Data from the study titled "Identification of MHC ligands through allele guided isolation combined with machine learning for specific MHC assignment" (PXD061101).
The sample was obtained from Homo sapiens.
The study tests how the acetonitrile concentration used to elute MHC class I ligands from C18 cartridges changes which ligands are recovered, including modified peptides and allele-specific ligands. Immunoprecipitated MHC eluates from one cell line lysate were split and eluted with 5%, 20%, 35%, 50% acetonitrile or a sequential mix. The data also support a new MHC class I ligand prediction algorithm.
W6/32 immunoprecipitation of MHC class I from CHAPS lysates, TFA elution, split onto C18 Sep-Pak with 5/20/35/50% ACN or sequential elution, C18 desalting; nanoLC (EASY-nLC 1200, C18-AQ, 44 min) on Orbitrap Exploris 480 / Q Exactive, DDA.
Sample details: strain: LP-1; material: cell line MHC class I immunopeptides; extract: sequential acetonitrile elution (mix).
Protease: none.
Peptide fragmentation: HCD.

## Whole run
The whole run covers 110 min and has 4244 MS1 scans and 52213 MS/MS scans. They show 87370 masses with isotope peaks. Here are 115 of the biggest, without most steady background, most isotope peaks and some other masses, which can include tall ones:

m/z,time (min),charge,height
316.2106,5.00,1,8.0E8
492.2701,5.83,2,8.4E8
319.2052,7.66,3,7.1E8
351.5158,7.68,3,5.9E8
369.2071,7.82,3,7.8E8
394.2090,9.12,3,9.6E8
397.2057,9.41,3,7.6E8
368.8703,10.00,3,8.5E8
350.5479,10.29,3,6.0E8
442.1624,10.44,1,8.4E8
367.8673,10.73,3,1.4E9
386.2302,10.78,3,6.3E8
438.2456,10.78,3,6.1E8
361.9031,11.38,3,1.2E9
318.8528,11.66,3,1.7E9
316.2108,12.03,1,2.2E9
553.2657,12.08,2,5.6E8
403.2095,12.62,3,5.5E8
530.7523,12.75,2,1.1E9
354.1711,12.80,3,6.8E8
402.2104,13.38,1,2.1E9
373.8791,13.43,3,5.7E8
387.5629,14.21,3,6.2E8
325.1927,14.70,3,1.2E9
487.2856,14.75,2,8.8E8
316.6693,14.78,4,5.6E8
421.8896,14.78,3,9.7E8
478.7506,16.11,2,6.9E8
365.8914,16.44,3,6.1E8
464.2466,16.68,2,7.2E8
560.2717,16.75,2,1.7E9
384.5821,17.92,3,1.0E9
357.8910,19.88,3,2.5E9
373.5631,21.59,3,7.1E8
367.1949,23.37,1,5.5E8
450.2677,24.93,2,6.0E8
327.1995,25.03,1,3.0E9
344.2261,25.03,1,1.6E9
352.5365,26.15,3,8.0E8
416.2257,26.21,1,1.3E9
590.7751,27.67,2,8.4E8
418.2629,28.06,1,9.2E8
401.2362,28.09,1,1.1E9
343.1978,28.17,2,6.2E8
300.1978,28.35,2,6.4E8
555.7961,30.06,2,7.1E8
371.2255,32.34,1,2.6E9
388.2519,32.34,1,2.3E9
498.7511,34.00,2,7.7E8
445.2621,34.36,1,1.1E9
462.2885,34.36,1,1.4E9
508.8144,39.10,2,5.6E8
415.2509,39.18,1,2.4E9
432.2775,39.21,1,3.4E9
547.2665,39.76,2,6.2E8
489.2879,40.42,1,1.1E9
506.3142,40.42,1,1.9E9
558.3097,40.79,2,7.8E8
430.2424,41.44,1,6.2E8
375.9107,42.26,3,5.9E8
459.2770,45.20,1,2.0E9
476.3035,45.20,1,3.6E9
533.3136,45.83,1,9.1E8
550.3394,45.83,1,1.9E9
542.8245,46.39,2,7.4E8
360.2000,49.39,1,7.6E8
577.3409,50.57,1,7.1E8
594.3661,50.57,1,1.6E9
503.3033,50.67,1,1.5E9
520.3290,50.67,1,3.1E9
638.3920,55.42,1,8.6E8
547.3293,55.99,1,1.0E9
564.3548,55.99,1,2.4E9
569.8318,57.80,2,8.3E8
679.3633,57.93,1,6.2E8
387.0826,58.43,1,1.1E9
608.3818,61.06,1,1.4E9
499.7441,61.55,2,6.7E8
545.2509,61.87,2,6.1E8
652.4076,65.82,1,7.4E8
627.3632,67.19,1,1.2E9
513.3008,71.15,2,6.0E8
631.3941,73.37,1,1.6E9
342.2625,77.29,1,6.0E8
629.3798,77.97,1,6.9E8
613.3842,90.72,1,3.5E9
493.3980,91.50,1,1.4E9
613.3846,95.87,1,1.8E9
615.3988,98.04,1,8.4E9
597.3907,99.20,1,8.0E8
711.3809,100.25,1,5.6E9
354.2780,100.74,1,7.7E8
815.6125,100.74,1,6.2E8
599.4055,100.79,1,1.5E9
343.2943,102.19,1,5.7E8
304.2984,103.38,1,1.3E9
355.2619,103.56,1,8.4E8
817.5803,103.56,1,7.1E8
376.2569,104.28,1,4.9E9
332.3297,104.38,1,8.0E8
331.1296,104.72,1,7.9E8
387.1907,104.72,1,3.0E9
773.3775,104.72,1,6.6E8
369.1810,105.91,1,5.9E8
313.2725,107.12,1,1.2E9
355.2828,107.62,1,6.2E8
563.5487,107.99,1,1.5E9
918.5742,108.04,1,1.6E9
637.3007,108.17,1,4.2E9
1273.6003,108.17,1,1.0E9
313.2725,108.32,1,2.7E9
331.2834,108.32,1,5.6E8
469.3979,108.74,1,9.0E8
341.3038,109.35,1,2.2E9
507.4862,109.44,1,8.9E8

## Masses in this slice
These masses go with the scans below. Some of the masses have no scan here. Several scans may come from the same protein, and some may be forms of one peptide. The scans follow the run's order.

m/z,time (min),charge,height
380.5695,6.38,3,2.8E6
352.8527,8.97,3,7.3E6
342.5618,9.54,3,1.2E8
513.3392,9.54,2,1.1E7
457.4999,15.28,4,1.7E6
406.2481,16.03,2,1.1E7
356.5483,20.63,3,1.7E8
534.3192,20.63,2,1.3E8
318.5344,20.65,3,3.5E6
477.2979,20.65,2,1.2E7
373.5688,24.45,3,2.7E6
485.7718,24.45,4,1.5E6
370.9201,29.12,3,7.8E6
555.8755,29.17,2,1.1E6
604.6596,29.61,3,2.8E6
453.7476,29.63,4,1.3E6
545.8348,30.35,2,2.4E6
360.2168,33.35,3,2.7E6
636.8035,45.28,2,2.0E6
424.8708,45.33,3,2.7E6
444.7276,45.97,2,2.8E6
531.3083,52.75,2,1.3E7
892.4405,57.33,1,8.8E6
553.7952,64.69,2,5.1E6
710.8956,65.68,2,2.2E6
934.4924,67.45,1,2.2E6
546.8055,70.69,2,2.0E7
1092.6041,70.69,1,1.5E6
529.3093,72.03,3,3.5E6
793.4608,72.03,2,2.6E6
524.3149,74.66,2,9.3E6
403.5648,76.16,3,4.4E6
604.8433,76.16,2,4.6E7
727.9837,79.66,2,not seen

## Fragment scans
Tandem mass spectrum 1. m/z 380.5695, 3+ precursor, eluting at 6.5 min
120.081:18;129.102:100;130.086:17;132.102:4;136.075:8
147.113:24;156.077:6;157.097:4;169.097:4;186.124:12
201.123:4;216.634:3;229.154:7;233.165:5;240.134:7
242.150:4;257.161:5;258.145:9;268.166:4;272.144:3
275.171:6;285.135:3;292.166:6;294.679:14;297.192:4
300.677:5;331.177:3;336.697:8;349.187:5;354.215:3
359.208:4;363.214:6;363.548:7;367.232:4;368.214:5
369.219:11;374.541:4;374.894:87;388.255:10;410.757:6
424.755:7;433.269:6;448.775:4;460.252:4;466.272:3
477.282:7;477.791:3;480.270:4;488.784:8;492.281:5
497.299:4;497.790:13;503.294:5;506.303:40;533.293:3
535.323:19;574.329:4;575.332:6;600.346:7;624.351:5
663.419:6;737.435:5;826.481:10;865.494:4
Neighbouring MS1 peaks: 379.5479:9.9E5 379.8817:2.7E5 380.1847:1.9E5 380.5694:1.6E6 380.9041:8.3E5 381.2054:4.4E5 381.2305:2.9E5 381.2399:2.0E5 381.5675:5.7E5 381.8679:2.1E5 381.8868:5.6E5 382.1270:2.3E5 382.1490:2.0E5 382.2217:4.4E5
Peak identities:
147.113  y1+ +K
275.171  y2+ +Q
388.255  y3+ +L
535.323  y4+ +F
268.166  y4++
663.419  y5+ +K
826.481  y6+ +Y
477.791  y7++ +K
506.303  y8++ +G
186.124  b2+ +KG
477.282  b4+ +KY
433.269  b7++ +KFL
497.299  b8++ +Q
129.102  y1-H2O+
130.086  y1-NH3+
257.161  y2-H2O+
258.145  y2-NH3+
497.790  y8-NH3++
169.097  b2-NH3+
297.192  b3-NH3+
460.252  b4-NH3+
294.679  b5-NH3++
368.214  b6-NH3++
424.755  b7-NH3++
488.784  b8-NH3++
374.894  p-NH3+++
242.150  int(LQ)
292.166  int(KY)
349.187  int(GKY)
120.081  imm(F)
136.075  imm(Y)
Best candidate: KGKYKFLQK
Assignment confidence: high
Source protein: Microfibrillar-associated protein 1 (MFAP1, P55081)

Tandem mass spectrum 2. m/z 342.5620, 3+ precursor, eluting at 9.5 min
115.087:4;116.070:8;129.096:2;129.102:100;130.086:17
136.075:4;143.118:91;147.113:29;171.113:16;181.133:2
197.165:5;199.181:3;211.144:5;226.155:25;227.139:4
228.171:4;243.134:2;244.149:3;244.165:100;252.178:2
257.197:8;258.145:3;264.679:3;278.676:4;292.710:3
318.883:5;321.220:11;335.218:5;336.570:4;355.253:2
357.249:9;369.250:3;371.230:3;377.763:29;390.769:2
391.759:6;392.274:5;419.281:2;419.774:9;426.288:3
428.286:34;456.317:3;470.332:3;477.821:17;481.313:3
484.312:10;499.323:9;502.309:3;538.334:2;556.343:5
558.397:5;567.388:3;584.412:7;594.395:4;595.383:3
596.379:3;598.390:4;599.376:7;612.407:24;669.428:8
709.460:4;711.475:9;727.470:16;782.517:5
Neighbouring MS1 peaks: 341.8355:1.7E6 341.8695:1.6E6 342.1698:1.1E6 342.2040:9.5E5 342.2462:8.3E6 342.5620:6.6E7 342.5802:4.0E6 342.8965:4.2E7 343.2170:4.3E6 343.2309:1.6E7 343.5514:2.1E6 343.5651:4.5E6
Peak identities:
147.113  y1+ +K
244.165  y2+ +P
357.249  y3+ +I
470.332  y4+ +L
599.376  y5+ +E
727.470  y6+ +K
428.286  y7++ +K
477.821  y8++ +V
318.883  y8+++
171.113  b2+ +AV
556.343  b5+ +KKE
278.676  b5++
669.428  b6+ +L
335.218  b6++
782.517  b7+ +I
391.759  b7++
129.102  y1-H2O+
130.086  y1-NH3+
226.155  y2-H2O+
227.139  y2-NH3+
709.460  y6-H2O+
419.281  y7-H2O++
419.774  y7-NH3++
538.334  b5-H2O+
143.118  a2+
211.144  int(IP)
228.171  int(VK)
243.134  int(EL)
257.197  int(KK)
258.145  int(KE)
371.230  int(KEL)
484.312  int(KELI)
499.323  int(KKEL)
Best candidate: AVKKELIPK
Assignment confidence: high
Source protein: Something about silencing protein 10 (UTP3, Q9NQZ2)

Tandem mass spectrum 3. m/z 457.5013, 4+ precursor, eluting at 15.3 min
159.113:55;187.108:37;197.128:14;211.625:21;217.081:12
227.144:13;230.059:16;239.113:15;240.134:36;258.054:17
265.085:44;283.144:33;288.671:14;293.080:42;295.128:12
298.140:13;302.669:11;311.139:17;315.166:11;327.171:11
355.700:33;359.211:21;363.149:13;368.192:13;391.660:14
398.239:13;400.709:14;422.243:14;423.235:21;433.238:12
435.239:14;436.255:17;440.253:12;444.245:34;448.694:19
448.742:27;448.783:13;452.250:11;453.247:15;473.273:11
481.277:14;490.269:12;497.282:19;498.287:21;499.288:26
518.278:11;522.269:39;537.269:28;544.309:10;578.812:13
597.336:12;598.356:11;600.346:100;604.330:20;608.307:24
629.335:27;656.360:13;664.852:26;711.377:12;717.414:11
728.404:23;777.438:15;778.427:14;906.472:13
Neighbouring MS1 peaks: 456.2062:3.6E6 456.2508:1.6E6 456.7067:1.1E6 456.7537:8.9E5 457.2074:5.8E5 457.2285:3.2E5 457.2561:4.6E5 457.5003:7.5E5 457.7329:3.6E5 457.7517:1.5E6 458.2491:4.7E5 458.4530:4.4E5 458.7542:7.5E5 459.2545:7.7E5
Peak identities:
422.243  y3+ +M[Oxidation]KK
211.625  y3++
537.269  y4+ +D
608.307  y5+ +A
906.472  y8+ +AQV
522.269  y9++ +H
578.812  y10++ +L
629.335  y11++ +T
664.852  y12++ +A
499.288  b4+
473.273  y4-CH4SO+
544.309  y5-CH4SO+
490.269  y9-CH4SO++
597.336  y11-CH4SO++
240.134  b2-H2O+
368.192  b3-H2O+
481.277  b4-H2O+
453.247  p-NH3++++
423.235  int(ATLH)
Best candidate: EKQIATLHAQVADM[Oxidation]KK
Assignment confidence: high
Source protein: Myosin-9 (MYH9, P35579)

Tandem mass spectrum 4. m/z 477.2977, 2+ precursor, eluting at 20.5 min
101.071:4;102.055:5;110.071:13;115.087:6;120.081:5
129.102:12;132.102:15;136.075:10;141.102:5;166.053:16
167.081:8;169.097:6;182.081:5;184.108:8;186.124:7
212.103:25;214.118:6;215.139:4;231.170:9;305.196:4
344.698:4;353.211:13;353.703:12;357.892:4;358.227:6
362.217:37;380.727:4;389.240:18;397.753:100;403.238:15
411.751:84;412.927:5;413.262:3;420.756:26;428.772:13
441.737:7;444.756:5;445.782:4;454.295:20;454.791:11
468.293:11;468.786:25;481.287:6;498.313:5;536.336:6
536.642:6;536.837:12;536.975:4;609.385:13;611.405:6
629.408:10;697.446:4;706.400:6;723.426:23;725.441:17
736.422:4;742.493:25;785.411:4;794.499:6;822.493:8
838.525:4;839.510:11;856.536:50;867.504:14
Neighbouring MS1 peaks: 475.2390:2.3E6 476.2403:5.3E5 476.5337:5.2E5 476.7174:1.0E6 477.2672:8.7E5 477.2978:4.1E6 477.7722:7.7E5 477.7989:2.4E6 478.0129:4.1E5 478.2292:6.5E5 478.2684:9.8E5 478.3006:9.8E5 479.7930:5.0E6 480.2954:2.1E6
Peak identities:
132.102  y1+ +L
231.170  y2+ +V
629.408  y5+ +RKN
742.493  y6+ +L
856.536  y7+ +N
428.772  y7++
212.103  b2+ +PN
481.287  b4+ +LR
609.385  b5+ +K
305.196  b5++
723.426  b6+ +N
362.217  b6++
822.493  b7+ +V
411.751  b7++
839.510  y7-NH3+
706.400  b6-NH3+
353.211  b6-H2O++
353.703  b6-NH3++
403.238  b7-NH3++
184.108  a2+
794.499  a7+
468.293  p-H2O++
468.786  p-NH3++
186.124  int(NV-CO)
214.118  int(NV)
498.313  int(RKNV)
Best candidate: PNLRKNVL
Assignment confidence: high
Source protein: Transcription elongation factor A protein 1 (TCEA1, P23193)

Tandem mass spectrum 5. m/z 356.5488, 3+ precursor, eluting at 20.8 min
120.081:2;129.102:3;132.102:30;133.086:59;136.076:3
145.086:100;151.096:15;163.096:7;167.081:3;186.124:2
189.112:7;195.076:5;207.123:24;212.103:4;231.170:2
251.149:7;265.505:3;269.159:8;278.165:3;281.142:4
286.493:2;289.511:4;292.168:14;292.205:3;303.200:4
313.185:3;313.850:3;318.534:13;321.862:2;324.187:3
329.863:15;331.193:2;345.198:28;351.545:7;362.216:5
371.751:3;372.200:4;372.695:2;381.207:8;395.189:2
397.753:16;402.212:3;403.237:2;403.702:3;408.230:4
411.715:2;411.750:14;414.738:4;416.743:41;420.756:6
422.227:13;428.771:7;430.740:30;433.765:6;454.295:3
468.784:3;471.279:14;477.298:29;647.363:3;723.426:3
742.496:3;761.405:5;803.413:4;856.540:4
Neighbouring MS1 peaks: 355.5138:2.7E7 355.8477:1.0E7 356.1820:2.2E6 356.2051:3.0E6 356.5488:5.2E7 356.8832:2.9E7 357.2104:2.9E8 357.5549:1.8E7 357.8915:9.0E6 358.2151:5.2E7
Against scan 4, the neutral mass is about 114.04 Da heavier. Recurring here: scan 4's y1+, y2+, y6+, y7+ and y7++. Moved by the same mass, divided by the ion's charge: that scan's b5+ to 723.426 (b6+ here), b5++ to 362.216 (b6++ here).
Peak identities:
132.102  y1+ +L
231.170  y2+ +V
742.496  y6+
371.751  y6++
856.540  y7+ +N
428.771  y7++
477.298  y8++ +P
318.534  y8+++
212.103  b2+ +NP
723.426  b6+
362.216  b6++
468.784  y8-NH3++
195.076  b2-NH3+
Best candidate: NPNLRKNVL
Assignment confidence: high
Source protein: Transcription elongation factor A protein 1 (TCEA1, P23193)

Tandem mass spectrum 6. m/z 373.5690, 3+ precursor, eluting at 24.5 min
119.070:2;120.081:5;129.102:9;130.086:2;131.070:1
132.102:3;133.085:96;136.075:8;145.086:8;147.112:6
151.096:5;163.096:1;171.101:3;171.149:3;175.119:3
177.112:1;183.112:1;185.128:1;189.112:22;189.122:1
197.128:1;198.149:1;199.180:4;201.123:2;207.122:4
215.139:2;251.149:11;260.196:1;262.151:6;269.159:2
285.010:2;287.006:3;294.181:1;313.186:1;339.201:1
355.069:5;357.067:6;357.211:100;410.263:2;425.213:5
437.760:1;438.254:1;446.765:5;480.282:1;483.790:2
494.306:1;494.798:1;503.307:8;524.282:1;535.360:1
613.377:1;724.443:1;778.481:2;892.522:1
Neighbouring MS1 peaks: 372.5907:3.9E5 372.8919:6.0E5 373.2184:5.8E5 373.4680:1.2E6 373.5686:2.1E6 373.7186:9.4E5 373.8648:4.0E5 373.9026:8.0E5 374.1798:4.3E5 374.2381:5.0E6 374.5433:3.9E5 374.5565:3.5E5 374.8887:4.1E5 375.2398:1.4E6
Peak identities:
147.112  y1+ +K
294.181  y2+ +F
535.360  y4+ +KL
778.481  y6+ +DK
892.522  y7+ +N
446.765  y7++
503.307  y8++ +L
129.102  y1-H2O+
130.086  y1-NH3+
437.760  y7-H2O++
438.254  y7-NH3++
494.306  y8-H2O++
494.798  y8-NH3++
199.180  a2+
120.081  imm(F)
Best candidate: ILNDKKLFK
Assignment confidence: fairly high
Source protein: Probable ATP-dependent RNA helicase DDX59 (DDX59, Q5T1V6)

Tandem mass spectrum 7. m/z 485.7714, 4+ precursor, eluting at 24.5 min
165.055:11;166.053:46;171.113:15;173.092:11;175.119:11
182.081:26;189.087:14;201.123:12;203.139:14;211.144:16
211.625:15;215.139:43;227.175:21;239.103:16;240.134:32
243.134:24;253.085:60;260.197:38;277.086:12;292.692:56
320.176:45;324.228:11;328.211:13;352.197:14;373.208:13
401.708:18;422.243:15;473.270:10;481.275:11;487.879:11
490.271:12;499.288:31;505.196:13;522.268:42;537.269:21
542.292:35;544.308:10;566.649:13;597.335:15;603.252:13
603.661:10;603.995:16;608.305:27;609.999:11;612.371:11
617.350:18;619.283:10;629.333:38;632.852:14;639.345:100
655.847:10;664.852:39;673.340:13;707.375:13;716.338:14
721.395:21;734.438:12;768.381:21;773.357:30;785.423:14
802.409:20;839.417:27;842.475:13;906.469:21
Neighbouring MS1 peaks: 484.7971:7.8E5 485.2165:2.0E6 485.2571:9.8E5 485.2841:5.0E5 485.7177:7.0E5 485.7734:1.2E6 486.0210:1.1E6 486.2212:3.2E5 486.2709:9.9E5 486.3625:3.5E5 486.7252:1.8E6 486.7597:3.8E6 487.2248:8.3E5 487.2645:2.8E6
Relative to scan 3, this peptide measures about 113.08 Da heavier. Shared peaks include that scan's y3+, y3++, y4+, y5+, y8+, y9++, y11++ and y12++. Shifted by that mass: that scan's b4+ to 612.371 (b5+ here).
Peak identities:
422.243  y3+ +M[Oxidation]KK
211.625  y3++
537.269  y4+ +D
608.305  y5+ +A
707.375  y6+ +V
906.469  y8+ +AQ
522.268  y9++ +H
629.333  y11++ +TL
664.852  y12++ +A
721.395  y13++ +I
785.423  y14++ +Q
566.649  y15+++ +K
243.134  b2+ +LE
499.288  b4+ +KQ
612.371  b5+ +I
617.350  b11++
473.270  y4-CH4SO+
544.308  y5-CH4SO+
842.475  y8-CH4SO+
490.271  y9-CH4SO++
597.335  y11-CH4SO++
632.852  y12-CH4SO++
655.847  y12-H2O++
215.139  a2+
352.197  int(TLH)
Best candidate: LEKQIATLHAQVADM[Oxidation]KK
Assignment confidence: high
Source protein: Myosin-9 (MYH9, P35579)

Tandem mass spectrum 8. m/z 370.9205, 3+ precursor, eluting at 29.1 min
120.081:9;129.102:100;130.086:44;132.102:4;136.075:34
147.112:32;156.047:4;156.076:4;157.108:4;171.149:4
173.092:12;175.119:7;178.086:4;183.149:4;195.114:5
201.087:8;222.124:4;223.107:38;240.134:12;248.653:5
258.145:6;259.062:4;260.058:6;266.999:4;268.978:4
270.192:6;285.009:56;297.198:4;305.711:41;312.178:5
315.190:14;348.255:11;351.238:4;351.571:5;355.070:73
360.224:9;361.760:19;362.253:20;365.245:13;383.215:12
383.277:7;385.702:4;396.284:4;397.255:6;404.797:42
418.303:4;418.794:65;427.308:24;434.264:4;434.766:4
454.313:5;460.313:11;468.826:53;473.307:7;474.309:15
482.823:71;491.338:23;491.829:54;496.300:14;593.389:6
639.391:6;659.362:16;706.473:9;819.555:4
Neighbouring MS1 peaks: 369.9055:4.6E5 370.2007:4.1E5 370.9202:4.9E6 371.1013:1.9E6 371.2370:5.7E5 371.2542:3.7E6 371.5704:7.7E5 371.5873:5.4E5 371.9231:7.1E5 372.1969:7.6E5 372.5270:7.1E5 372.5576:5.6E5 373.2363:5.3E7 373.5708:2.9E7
Peak identities:
147.112  y1+ +K
270.192  b2+ +RL
383.277  b3+ +L
454.313  b4+ +A
305.711  b5++ +R
362.253  b6++ +I
418.794  b7++ +L
482.823  b8++ +Q
129.102  y1-H2O+
130.086  y1-NH3+
258.145  y2-NH3+
593.389  b5-NH3+
297.198  b5-NH3++
706.473  b6-NH3+
819.555  b7-NH3+
474.309  b8-NH3++
365.245  p-NH3+++
Best candidate: RLLARILQK
Assignment confidence: high
Source protein: SRR1-like protein (SRRD, Q9UH36)

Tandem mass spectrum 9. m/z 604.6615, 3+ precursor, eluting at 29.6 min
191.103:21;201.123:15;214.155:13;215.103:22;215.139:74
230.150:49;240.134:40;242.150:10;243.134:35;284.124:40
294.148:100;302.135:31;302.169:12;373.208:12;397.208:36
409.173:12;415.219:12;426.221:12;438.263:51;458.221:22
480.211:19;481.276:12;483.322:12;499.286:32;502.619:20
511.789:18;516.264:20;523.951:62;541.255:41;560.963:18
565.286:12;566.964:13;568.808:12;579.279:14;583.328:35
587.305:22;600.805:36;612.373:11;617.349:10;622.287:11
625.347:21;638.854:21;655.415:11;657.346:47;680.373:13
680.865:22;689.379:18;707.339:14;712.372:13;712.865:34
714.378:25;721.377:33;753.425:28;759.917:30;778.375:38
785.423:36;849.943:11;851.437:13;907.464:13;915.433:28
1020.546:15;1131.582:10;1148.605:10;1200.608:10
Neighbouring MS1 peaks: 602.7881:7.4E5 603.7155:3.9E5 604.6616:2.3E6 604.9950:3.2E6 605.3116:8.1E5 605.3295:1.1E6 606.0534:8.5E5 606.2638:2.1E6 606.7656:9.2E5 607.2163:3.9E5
Relative to scan 7, the neutral mass is about 128.09 Da lighter. Recurring here: scan 7's b2+, b4+, b5+ and b11++. Moved by the same mass: that scan's y3+ to 294.148 (y2+ here), y4+ to 409.173 (y3+ here), y5+ to 480.211 (y4+ here), y6+ to 579.279 (y5+ here), y8+ to 778.375 (y7+ here).
Peak identities:
294.148  y2+ +M[Oxidation]K
409.173  y3+ +D
480.211  y4+ +A
579.279  y5+ +V
707.339  y6+ +Q
778.375  y7+ +A
915.433  y8+ +H
458.221  y8++
565.286  y10++ +TL
1200.608  y11+ +A
600.805  y11++
657.346  y12++ +I
721.377  y13++ +Q
785.423  y14++ +K
523.951  y14+++
849.943  y15++ +E
566.964  y15+++
243.134  b2+ +LE
499.286  b4+ +KQ
612.373  b5+ +I
617.349  b11++
759.917  b14++ +VAD
230.150  y2-CH4SO+
714.378  y7-CH4SO+
851.437  y8-CH4SO+
426.221  y8-CH4SO++
568.808  y11-CH4SO++
625.347  y12-CH4SO++
689.379  y13-CH4SO++
712.372  y13-H2O++
712.865  y13-NH3++
753.425  y14-CH4SO++
481.276  b4-H2O+
215.139  a2+
583.328  p-CH4SO+++
214.155  int(QI-CO)
242.150  int(QI)
Best candidate: LEKQIATLHAQVADM[Oxidation]K
Assignment confidence: high
Source protein: Myosin-9 (MYH9, P35579)

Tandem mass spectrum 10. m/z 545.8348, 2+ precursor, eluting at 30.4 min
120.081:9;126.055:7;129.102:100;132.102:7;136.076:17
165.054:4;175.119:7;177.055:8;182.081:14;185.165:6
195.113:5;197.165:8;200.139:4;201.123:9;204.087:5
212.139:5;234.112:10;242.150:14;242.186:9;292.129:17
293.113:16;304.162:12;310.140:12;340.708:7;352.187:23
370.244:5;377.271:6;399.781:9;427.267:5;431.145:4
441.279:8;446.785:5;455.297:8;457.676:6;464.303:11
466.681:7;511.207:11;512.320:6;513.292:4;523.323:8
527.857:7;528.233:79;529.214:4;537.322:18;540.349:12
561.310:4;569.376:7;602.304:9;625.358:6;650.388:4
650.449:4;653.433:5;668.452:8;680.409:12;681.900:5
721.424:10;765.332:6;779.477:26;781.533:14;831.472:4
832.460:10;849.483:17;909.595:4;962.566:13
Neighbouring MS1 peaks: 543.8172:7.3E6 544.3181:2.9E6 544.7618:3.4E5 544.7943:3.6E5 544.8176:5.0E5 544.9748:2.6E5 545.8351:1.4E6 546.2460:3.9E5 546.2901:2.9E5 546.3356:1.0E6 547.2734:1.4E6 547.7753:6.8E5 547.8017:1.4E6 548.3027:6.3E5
Peak identities:
182.081  y1+ +Y
310.140  y2+ +Q
650.388  y5+ +KVL
721.424  y6+ +A
849.483  y7+ +Q
962.566  y8+ +L
242.186  b2+ +KL
370.244  b3+ +Q
441.279  b4+ +A
569.376  b5+ +K
781.533  b7+ +VL
909.595  b8+ +Q
455.297  b8++
292.129  y2-H2O+
293.113  y2-NH3+
832.460  y7-NH3+
212.139  b4-H2O++
446.785  b8-NH3++
537.322  p-NH3++
427.267  int(QAKV)
136.076  imm(Y)
Best candidate: KLQAKVLQY
Assignment confidence: high
Source protein: Centrosome-associated protein CEP250 (CEP250, Q9BV73)

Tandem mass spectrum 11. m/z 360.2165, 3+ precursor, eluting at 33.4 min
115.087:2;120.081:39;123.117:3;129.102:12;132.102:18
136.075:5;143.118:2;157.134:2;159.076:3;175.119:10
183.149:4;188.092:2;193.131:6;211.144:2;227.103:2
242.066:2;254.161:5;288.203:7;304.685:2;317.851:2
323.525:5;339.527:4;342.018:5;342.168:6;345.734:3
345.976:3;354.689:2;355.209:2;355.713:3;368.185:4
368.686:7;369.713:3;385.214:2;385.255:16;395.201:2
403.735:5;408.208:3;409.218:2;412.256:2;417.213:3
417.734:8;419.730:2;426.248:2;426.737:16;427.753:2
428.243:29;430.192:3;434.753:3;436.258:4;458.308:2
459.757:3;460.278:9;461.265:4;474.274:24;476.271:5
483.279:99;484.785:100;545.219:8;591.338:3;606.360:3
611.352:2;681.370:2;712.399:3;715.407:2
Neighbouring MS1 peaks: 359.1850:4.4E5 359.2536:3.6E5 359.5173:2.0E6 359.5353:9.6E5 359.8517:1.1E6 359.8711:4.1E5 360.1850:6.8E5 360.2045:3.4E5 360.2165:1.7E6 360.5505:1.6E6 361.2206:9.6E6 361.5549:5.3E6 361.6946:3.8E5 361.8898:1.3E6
Peak identities:
132.102  y1+ +L
611.352  y5+
712.399  y6+ +T
434.753  y7++ +R
483.279  y8++ +P
211.144  b2+ +LP
474.274  b8++
193.131  b2-H2O+
175.119  b3-H2O++
183.149  a2+
355.209  int(PRT)
Best candidate: LPRTPRPEL
Assignment confidence: high
Source protein: Zinc finger protein 710 (ZNF710, Q8N1W2)

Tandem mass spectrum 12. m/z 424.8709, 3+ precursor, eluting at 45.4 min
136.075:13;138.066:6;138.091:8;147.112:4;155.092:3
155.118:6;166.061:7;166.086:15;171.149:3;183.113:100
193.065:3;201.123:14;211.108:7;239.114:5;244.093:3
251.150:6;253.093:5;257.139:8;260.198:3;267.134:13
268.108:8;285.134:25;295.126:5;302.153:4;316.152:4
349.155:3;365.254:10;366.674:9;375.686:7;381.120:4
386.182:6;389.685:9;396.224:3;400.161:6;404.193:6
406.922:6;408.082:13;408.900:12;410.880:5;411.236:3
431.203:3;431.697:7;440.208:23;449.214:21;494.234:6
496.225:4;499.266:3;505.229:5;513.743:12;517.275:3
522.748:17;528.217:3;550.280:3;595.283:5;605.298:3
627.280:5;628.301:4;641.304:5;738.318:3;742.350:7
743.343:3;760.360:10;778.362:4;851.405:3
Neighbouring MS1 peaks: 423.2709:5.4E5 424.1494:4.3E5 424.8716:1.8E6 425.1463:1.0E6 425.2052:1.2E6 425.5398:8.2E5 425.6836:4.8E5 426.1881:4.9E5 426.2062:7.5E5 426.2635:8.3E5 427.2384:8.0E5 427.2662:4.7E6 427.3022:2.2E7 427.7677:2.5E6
Peak identities:
166.086  y1+ +F
267.134  y2+ +T
404.193  y3+ +H
517.275  y4+ +L
760.360  y6+ +DQ
449.214  y7++ +H
522.748  y8++ +F
386.182  y3-H2O+
499.266  y4-H2O+
742.350  y6-H2O+
440.208  y7-H2O++
513.743  y8-H2O++
211.108  b2-H2O+
738.318  b6-H2O+
851.405  b7-H2O+
201.123  a2+
400.161  int(FHD)
494.234  int(HDQL)
528.217  int(FHDQ)
Best candidate: EVFHDQLHTF
Assignment confidence: high
Source protein: Ribosomal protein S6 kinase alpha-5 (RPS6KA5, O75582)

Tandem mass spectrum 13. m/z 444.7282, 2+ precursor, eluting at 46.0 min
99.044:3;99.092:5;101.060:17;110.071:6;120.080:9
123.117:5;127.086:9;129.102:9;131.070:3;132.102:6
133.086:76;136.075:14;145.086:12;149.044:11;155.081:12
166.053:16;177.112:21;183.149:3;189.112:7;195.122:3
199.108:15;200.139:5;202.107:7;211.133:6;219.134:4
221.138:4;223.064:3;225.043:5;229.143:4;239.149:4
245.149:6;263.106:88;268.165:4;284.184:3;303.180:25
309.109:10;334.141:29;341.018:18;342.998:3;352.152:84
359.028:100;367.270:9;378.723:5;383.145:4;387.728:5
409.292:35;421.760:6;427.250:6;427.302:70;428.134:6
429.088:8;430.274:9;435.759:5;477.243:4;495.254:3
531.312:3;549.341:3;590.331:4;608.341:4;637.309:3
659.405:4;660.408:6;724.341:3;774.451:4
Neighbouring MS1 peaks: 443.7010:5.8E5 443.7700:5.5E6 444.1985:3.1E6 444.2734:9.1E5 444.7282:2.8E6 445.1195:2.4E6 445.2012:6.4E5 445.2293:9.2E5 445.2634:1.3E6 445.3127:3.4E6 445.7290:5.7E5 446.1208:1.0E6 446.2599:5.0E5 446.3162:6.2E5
Peak identities:
166.053  y1+ +M[Oxidation]
263.106  y2+ +P
155.081  b2+ +GP
268.165  b3+ +L
199.108  y2-CH4SO+
495.254  b6-H2O+
608.341  b7-H2O+
127.086  a2+
Best candidate: GPLGSTIPM[Oxidation]
Assignment confidence: high
Source protein: DAZ-associated protein 2 (DAZAP2, Q15038)

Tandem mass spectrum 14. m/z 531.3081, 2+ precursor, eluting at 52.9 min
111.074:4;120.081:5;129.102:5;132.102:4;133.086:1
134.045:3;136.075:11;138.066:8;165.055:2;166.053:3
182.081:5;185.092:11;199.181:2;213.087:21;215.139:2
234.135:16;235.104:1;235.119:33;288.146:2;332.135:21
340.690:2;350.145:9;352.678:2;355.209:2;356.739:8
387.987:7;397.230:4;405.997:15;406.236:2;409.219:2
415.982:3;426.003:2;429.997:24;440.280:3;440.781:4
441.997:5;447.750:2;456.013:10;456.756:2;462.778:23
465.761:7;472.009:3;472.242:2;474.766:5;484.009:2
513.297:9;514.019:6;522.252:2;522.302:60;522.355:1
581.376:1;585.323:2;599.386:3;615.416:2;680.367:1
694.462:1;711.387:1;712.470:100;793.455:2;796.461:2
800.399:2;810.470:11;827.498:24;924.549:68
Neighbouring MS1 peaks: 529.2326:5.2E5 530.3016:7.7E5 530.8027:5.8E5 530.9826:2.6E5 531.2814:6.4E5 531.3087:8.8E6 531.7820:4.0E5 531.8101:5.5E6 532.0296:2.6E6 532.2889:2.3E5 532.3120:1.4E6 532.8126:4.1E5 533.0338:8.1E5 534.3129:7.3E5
Peak identities:
132.102  y1+ +L
615.416  y5+
712.470  y6+ +P
356.739  y6++
827.498  y7+ +D
924.549  y8+ +P
462.778  y8++
235.119  b2+ +HP
350.145  b3+ +D
352.678  b6++ +PTR
409.219  b7++ +L
465.761  b8++ +L
694.462  y6-H2O+
810.470  y7-NH3+
332.135  b3-H2O+
800.399  b7-NH3+
456.756  b8-H2O++
522.302  p-H2O++
185.092  int(PD-CO)
213.087  int(PD)
355.209  int(PTR)
581.376  int(PTRLL)
680.367  int(PDPTRL)
Best candidate: HPDPTRLLL
Assignment confidence: high
Source protein: Transducin beta-like protein 3 (TBL3, Q12788)

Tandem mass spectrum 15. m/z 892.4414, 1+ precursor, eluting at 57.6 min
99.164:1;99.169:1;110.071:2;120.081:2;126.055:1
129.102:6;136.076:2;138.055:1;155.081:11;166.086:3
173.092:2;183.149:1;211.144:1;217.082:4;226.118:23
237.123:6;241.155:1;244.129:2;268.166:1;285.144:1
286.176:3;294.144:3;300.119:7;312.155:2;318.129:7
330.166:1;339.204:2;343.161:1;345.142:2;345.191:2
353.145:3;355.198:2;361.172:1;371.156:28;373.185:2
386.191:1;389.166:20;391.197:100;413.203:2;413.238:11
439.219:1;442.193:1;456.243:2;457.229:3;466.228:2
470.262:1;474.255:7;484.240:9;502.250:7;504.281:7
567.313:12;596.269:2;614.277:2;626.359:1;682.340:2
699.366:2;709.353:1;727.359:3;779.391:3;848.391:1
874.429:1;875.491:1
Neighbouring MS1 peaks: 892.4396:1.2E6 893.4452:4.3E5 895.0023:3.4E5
Peak identities:
166.086  y1+ +F
237.123  y2+ +A
294.144  y3+ +G
391.197  y4+ +P
504.281  y5+ +L
217.082  b2+ +SE
318.129  b3+ +T
389.166  b4+ +A
502.250  b5+ +L
727.359  b8+ +PGA
373.185  y4-H2O+
371.156  b4-H2O+
484.240  b5-H2O+
709.353  b8-H2O+
361.172  a4+
474.255  a5+
699.366  a8+
874.429  p-H2O+
155.081  int(PG)
173.092  int(TA)
183.149  int(LP-CO)
211.144  int(LP)
226.118  int(PGA)
268.166  int(LPG)
286.176  int(TAL)
339.204  int(ALPG)
120.081  imm(F)
Best candidate: SETALPGAF
Assignment confidence: high
Source protein: Myosin-9 (MYH9, P35579)

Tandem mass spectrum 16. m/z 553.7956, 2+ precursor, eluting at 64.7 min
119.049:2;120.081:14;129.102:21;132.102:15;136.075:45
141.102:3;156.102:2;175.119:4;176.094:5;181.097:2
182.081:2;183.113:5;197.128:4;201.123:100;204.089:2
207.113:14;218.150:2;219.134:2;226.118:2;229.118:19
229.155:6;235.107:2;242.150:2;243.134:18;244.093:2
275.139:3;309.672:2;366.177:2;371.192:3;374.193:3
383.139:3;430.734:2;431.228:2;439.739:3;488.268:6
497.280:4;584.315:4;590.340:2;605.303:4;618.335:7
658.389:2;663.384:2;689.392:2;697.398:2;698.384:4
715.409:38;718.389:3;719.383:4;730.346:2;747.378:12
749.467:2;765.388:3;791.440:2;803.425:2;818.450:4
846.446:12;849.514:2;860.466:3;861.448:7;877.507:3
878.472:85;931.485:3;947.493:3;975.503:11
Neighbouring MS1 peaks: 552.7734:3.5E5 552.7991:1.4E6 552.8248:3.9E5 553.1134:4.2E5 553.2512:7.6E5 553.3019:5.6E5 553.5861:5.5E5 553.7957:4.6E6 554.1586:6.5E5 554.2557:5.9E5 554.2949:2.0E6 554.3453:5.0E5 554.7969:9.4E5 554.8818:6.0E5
Peak identities:
132.102  y1+ +L
658.389  y5+
715.409  y6+ +G
878.472  y7+ +Y
439.739  y7++
229.118  b2+ +DL
605.303  b5+ +YGR
718.389  b6+ +L
846.446  b7+ +Q
243.134  y2-H2O+
371.192  y3-H2O+
697.398  y6-H2O+
698.384  y6-NH3+
860.466  y7-H2O+
861.448  y7-NH3+
430.734  y7-H2O++
431.228  y7-NH3++
201.123  a2+
818.450  a7+
242.150  int(LQ)
136.075  imm(Y)
Best candidate: DLYGRLQEL
Assignment confidence: high
Source protein: Bridge-like lipid transfer protein family member 1 (BLTP1, Q2LD37)

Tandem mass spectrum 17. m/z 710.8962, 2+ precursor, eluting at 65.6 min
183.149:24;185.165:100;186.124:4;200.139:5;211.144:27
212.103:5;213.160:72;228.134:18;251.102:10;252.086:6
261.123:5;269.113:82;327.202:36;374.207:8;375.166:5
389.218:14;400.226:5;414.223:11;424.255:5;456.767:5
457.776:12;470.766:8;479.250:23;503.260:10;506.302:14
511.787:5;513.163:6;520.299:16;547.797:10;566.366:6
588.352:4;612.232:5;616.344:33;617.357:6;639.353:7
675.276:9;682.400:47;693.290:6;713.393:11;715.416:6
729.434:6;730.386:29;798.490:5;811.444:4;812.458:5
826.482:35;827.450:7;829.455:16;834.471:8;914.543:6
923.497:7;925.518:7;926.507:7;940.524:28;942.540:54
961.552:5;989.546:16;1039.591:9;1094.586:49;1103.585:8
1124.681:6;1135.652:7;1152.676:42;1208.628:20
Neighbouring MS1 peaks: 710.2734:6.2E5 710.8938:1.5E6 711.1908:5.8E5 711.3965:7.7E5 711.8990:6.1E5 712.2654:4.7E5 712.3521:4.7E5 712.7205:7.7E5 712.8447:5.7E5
Peak identities:
269.113  y2+ +YS
479.250  y4+ +PI
834.471  y7+ +KNL
1094.586  y9+ +PY
547.797  y9++
1208.628  y10+ +N
213.160  b2+ +VI
327.202  b3+ +N
424.255  b4+ +P
715.416  b6+ +YK
829.455  b7+ +N
942.540  b8+ +L
1039.591  b9+ +P
520.299  b9++
1152.676  b10+ +I
251.102  y2-H2O+
811.444  b7-H2O+
925.518  b8-NH3+
511.787  b9-NH3++
1135.652  b10-NH3+
185.165  a2+
914.543  a8+
1124.681  a10+
183.149  int(LP-CO)
200.139  int(IN-CO)
211.144  int(LP)
212.103  int(NP)
228.134  int(IN)
261.123  int(PY)
374.207  int(PIY)
375.166  int(NPY)
389.218  int(PYK)
503.260  int(NPYK)
616.344  int(PYKNL)
713.393  int(PYKNLP)
Best candidate: VINPYKNLPIYS
Assignment confidence: high
Source protein: Myosin-9 (MYH9, P35579) (or a close relative)

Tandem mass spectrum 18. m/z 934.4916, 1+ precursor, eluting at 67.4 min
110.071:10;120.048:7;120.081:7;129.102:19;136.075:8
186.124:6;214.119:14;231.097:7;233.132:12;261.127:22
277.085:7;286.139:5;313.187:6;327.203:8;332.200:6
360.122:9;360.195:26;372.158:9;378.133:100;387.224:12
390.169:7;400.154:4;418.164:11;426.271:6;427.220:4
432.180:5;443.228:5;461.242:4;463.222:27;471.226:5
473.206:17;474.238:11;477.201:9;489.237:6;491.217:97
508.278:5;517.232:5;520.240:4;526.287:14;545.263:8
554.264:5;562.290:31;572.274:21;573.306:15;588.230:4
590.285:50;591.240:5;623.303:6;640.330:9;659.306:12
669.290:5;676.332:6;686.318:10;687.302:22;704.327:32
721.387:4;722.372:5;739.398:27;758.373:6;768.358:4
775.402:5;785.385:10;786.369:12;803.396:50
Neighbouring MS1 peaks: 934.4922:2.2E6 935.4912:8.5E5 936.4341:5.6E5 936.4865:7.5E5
Peak identities:
231.097  b2+ +TE
378.133  b3+ +M[Oxidation]
491.217  b4+ +L
590.285  b5+ +V
704.327  b6+ +N
803.396  b7+ +V
327.203  y3-H2O+
426.271  y4-H2O+
427.220  b4-CH4SO+
473.206  b4-H2O+
526.287  b5-CH4SO+
572.274  b5-H2O+
640.330  b6-CH4SO+
686.318  b6-H2O+
687.302  b6-NH3+
739.398  b7-CH4SO+
785.385  b7-H2O+
786.369  b7-NH3+
463.222  a4+
562.290  a5+
676.332  a6+
775.402  a7+
186.124  int(VN-CO)
214.119  int(VN)
233.132  int(M[Oxidation]L-CO)
261.127  int(M[Oxidation]L)
277.085  int(EM[Oxidation])
313.187  int(VNV)
360.195  int(M[Oxidation]LV)
372.158  int(EM[Oxidation]L-H2O)
390.169  int(EM[Oxidation]L)
474.238  int(M[Oxidation]LVN)
489.237  int(EM[Oxidation]LV)
Best candidate: TEM[Oxidation]LVNVL
Assignment confidence: high
Source protein: Protein phosphatase 3 catalytic subunit alpha (PPP3CA, Q08209) (or a close relative)

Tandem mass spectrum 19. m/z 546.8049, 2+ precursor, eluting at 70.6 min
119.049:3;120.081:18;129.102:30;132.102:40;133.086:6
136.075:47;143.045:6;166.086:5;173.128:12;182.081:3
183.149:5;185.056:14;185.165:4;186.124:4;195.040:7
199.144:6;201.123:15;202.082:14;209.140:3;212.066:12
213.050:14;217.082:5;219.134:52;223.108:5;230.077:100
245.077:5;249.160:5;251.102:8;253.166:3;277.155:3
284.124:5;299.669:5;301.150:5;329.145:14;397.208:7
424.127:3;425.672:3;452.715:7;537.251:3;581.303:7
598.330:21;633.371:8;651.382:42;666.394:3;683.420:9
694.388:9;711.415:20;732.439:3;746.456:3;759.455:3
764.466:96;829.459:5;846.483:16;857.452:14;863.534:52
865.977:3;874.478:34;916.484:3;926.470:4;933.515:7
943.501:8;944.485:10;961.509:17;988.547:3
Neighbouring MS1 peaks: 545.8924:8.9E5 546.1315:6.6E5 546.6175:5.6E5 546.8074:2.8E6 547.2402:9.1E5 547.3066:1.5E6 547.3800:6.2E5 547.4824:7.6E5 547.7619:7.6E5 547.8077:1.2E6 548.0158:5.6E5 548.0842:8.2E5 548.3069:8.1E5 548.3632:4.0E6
Peak identities:
132.102  y1+ +L
219.134  y2+ +S
651.382  y5+ +RIY
764.466  y6+ +I
863.534  y7+ +V
230.077  b2+ +DN
329.145  b3+ +V
598.330  b5+ +IR
299.669  b5++
711.415  b6+ +I
874.478  b7+ +Y
961.509  b8+ +S
201.123  y2-H2O+
633.371  y5-H2O+
746.456  y6-H2O+
212.066  b2-H2O+
213.050  b2-NH3+
581.303  b5-NH3+
694.388  b6-NH3+
857.452  b7-NH3+
943.501  b8-H2O+
944.485  b8-NH3+
202.082  a2+
301.150  a3+
683.420  a6+
846.483  a7+
933.515  a8+
223.108  int(YS-CO)
249.160  int(IY-CO)
251.102  int(YS)
277.155  int(IY)
136.075  imm(Y)
Best candidate: DNVIRIYSL
Assignment confidence: high
Source protein: Nuclear pore complex protein Nup88 (NUP88, Q99567)

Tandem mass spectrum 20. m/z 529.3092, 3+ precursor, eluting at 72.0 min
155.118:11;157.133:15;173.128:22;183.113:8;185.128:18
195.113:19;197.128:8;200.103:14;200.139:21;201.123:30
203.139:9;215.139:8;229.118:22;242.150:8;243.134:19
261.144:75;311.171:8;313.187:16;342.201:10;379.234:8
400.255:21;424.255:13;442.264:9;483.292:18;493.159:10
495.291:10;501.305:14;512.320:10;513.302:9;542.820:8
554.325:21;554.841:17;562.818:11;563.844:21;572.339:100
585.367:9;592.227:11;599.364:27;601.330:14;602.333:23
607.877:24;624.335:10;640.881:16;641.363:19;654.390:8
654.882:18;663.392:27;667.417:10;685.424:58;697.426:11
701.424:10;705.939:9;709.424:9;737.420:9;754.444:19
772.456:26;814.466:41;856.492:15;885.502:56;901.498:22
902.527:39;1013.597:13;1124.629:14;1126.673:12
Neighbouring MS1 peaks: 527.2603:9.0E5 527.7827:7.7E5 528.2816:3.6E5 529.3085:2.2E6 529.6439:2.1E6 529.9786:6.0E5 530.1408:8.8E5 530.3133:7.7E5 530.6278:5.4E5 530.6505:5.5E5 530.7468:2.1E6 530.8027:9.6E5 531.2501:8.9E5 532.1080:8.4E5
Peak identities:
261.144  y2+ +LE
701.424  y6+
772.456  y7+ +A
901.498  y8+ +E
200.139  b2+ +KA
400.255  b4+ +SI
501.305  b5+ +T
572.339  b6+ +A
685.424  b7+ +L
814.466  b8+ +E
885.502  b9+ +A
1013.597  b10+ +K
1126.673  b11+ +I
563.844  b11++
599.364  b12++ +A
663.392  b13++ +Q
243.134  y2-H2O+
754.444  y7-H2O+
183.113  b2-NH3+
483.292  b5-H2O+
242.150  b5-H2O++
554.325  b6-H2O+
667.417  b7-H2O+
554.841  b11-H2O++
654.390  b13-H2O++
654.882  b13-NH3++
157.133  int(AL-CO)
173.128  int(SI-CO)
185.128  int(AL)
197.128  int(IT-H2O)
200.103  int(AQ)
201.123  int(SI)
215.139  int(IT)
313.187  int(IAQ)
442.264  int(LEAK)
Best candidate: KASITALEAKIAQLE
Assignment confidence: high
Source protein: Myosin-9 (MYH9, P35579)

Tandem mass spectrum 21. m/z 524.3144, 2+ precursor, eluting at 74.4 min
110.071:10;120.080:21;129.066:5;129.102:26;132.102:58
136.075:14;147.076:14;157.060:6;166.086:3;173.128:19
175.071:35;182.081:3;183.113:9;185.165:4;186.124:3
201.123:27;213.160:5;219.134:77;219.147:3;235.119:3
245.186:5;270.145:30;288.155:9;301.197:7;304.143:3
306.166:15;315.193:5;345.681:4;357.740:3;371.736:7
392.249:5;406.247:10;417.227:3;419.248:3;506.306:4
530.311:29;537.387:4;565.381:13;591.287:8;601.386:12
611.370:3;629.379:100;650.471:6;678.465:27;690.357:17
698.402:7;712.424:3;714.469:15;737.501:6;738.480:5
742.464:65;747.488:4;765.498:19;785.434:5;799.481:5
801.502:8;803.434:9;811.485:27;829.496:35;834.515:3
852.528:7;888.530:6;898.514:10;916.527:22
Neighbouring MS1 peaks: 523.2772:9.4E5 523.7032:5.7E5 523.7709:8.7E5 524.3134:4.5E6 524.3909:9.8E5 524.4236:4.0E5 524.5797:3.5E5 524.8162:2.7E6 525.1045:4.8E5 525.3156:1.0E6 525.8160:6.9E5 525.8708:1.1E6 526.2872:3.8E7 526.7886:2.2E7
Peak identities:
132.102  y1+ +L
219.134  y2+ +S
306.166  y3+ +S
419.248  y4+ +L
304.143  b2+ +M[Oxidation]R
417.227  b3+ +L
530.311  b4+ +L
629.379  b5+ +V
315.193  b5++
742.464  b6+ +L
371.736  b6++
829.496  b7+ +S
916.527  b8+ +S
201.123  y2-H2O+
288.155  y3-H2O+
565.381  b5-CH4SO+
611.370  b5-H2O+
678.465  b6-CH4SO+
765.498  b7-CH4SO+
811.485  b7-H2O+
406.247  b7-H2O++
852.528  b8-CH4SO+
898.514  b8-H2O+
601.386  a5+
714.469  a6+
801.502  a7+
888.530  a8+
147.076  int(SS-CO)
157.060  int(SS-H2O)
175.071  int(SS)
185.165  int(LV-CO)
213.160  int(LV)
Best candidate: M[Oxidation]RLLVLSSL
Assignment confidence: high
Source protein: Protein GPR15LG (GPR15LG, Q6UWK7)

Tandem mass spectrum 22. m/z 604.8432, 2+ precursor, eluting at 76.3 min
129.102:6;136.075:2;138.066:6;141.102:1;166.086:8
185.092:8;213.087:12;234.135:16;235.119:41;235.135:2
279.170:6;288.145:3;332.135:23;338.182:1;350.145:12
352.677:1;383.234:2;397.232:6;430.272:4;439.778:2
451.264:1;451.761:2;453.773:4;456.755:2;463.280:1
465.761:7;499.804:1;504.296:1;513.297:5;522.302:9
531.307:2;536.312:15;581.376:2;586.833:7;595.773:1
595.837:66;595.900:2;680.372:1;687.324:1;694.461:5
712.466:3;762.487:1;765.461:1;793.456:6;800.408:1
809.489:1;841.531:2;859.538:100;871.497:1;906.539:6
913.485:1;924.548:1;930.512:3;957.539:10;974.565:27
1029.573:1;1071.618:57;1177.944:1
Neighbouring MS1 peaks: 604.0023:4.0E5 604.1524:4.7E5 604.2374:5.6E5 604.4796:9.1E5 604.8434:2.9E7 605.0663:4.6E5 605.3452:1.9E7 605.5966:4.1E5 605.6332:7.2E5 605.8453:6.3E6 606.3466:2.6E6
Relative to scan 14, this peptide measures about 147.07 Da heavier. Shared peaks include that scan's b2+, b3+, b6++ and b8++. Shifted by that mass, divided by the ion's charge: that scan's y1+ to 279.170 (y2+ here), y5+ to 762.487 (y6+ here), y6+ to 859.538 (y7+ here), y6++ to 430.272 (y7++ here), y7+ to 974.565 (y8+ here).
Peak identities:
166.086  y1+ +F
279.170  y2+ +L
762.487  y6+
859.538  y7+ +P
430.272  y7++
974.565  y8+ +D
1071.618  y9+ +P
536.312  y9++
235.119  b2+ +HP
350.145  b3+ +D
352.677  b6++ +PTR
930.512  b8+ +LL
465.761  b8++
522.302  b9++ +L
841.531  y7-H2O+
957.539  y8-NH3+
332.135  b3-H2O+
687.324  b6-NH3+
800.408  b7-NH3+
913.485  b8-NH3+
456.755  b8-H2O++
513.297  b9-H2O++
595.837  p-H2O++
185.092  int(PD-CO)
213.087  int(PD)
581.376  int(PTRLL)
680.372  int(PDPTRL)
694.461  int(PTRLLL)
Best candidate: HPDPTRLLLF
Assignment confidence: high
Source protein: Transducin beta-like protein 3 (TBL3, Q12788)

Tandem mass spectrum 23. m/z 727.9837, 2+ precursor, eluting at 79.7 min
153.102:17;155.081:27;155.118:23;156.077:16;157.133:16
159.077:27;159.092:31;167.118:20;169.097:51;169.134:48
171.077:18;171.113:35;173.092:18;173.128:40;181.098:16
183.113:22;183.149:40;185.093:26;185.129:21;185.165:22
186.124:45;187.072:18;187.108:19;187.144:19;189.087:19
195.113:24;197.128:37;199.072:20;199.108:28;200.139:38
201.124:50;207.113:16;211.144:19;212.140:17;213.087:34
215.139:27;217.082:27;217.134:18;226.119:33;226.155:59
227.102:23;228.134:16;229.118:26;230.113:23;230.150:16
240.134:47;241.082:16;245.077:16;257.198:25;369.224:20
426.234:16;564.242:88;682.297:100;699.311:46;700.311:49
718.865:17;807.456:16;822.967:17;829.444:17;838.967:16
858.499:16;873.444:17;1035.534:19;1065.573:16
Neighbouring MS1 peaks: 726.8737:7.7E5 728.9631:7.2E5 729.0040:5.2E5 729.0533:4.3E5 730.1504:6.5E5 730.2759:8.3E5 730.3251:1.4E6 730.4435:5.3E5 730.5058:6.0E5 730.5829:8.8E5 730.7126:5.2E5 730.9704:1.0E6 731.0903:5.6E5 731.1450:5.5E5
Peak identities: no assignments
Best candidate: unidentified

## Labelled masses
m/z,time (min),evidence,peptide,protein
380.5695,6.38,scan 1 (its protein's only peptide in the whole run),KGKYKFLQK,MFAP1 (rests on one peptide)
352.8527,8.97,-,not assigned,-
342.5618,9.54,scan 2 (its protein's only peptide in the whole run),AVKKELIPK,UTP3 (rests on one peptide)
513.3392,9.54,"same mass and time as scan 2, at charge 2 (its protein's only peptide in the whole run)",AVKKELIPK,UTP3 (rests on one peptide)
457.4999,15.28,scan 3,EKQIATLHAQVADM[Oxidation]KK,MYH9
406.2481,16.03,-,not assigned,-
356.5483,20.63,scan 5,NPNLRKNVL,TCEA1
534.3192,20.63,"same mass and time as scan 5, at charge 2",NPNLRKNVL,TCEA1
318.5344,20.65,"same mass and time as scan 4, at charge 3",PNLRKNVL,TCEA1
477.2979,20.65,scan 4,PNLRKNVL,TCEA1
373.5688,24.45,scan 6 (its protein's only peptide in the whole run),ILNDKKLFK,DDX59 (rests on one peptide)
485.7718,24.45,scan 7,LEKQIATLHAQVADM[Oxidation]KK,MYH9
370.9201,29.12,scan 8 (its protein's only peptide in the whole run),RLLARILQK,SRRD (rests on one peptide)
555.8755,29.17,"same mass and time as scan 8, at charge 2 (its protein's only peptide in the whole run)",RLLARILQK,SRRD (rests on one peptide)
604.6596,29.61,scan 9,LEKQIATLHAQVADM[Oxidation]K,MYH9
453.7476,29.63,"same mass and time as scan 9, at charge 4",LEKQIATLHAQVADM[Oxidation]K,MYH9
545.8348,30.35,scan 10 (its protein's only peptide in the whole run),KLQAKVLQY,CEP250 (rests on one peptide)
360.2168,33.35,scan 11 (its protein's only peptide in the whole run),LPRTPRPEL,ZNF710 (rests on one peptide)
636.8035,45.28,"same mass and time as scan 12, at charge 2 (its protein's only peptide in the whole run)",EVFHDQLHTF,RPS6KA5 (rests on one peptide)
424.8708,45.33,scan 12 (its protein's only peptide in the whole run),EVFHDQLHTF,RPS6KA5 (rests on one peptide)
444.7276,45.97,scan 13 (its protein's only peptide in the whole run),GPLGSTIPM[Oxidation],DAZAP2 (rests on one peptide)
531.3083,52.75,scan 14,HPDPTRLLL,TBL3
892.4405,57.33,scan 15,SETALPGAF,MYH9
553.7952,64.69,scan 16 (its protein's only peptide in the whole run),DLYGRLQEL,BLTP1 (rests on one peptide)
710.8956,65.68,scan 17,VINPYKNLPIYS,MYH9 (or a close relative)
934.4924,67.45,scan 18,TEM[Oxidation]LVNVL,PPP3CA (or a close relative)
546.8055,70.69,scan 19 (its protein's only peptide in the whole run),DNVIRIYSL,NUP88 (rests on one peptide)
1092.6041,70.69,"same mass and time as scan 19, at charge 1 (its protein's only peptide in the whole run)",DNVIRIYSL,NUP88 (rests on one peptide)
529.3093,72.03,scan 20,KASITALEAKIAQLE,MYH9
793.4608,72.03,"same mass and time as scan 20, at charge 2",KASITALEAKIAQLE,MYH9
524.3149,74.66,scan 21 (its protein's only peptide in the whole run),M[Oxidation]RLLVLSSL,GPR15LG (rests on one peptide)
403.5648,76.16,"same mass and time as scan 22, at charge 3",HPDPTRLLLF,TBL3
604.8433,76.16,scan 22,HPDPTRLLLF,TBL3
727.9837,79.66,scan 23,not assigned,-

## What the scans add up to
- Scans 3, 7, 9, 15, 17 and 20: 6 peptides of Myosin-9 (MYH9, P35579). These scans cover residues 120-131, 628-636, 1355-1371 and 1806-1820 of its 1960 residues. 1 of the peptides could also come from a close relative.
- Scans 4 and 5: 2 peptides of Transcription elongation factor A protein 1 (TCEA1, P23193). These scans cover residues 203-211 of its 301 residues.
- Scans 14 and 22: 2 peptides of Transducin beta-like protein 3 (TBL3, Q12788). These scans cover residues 160-169 of its 808 residues.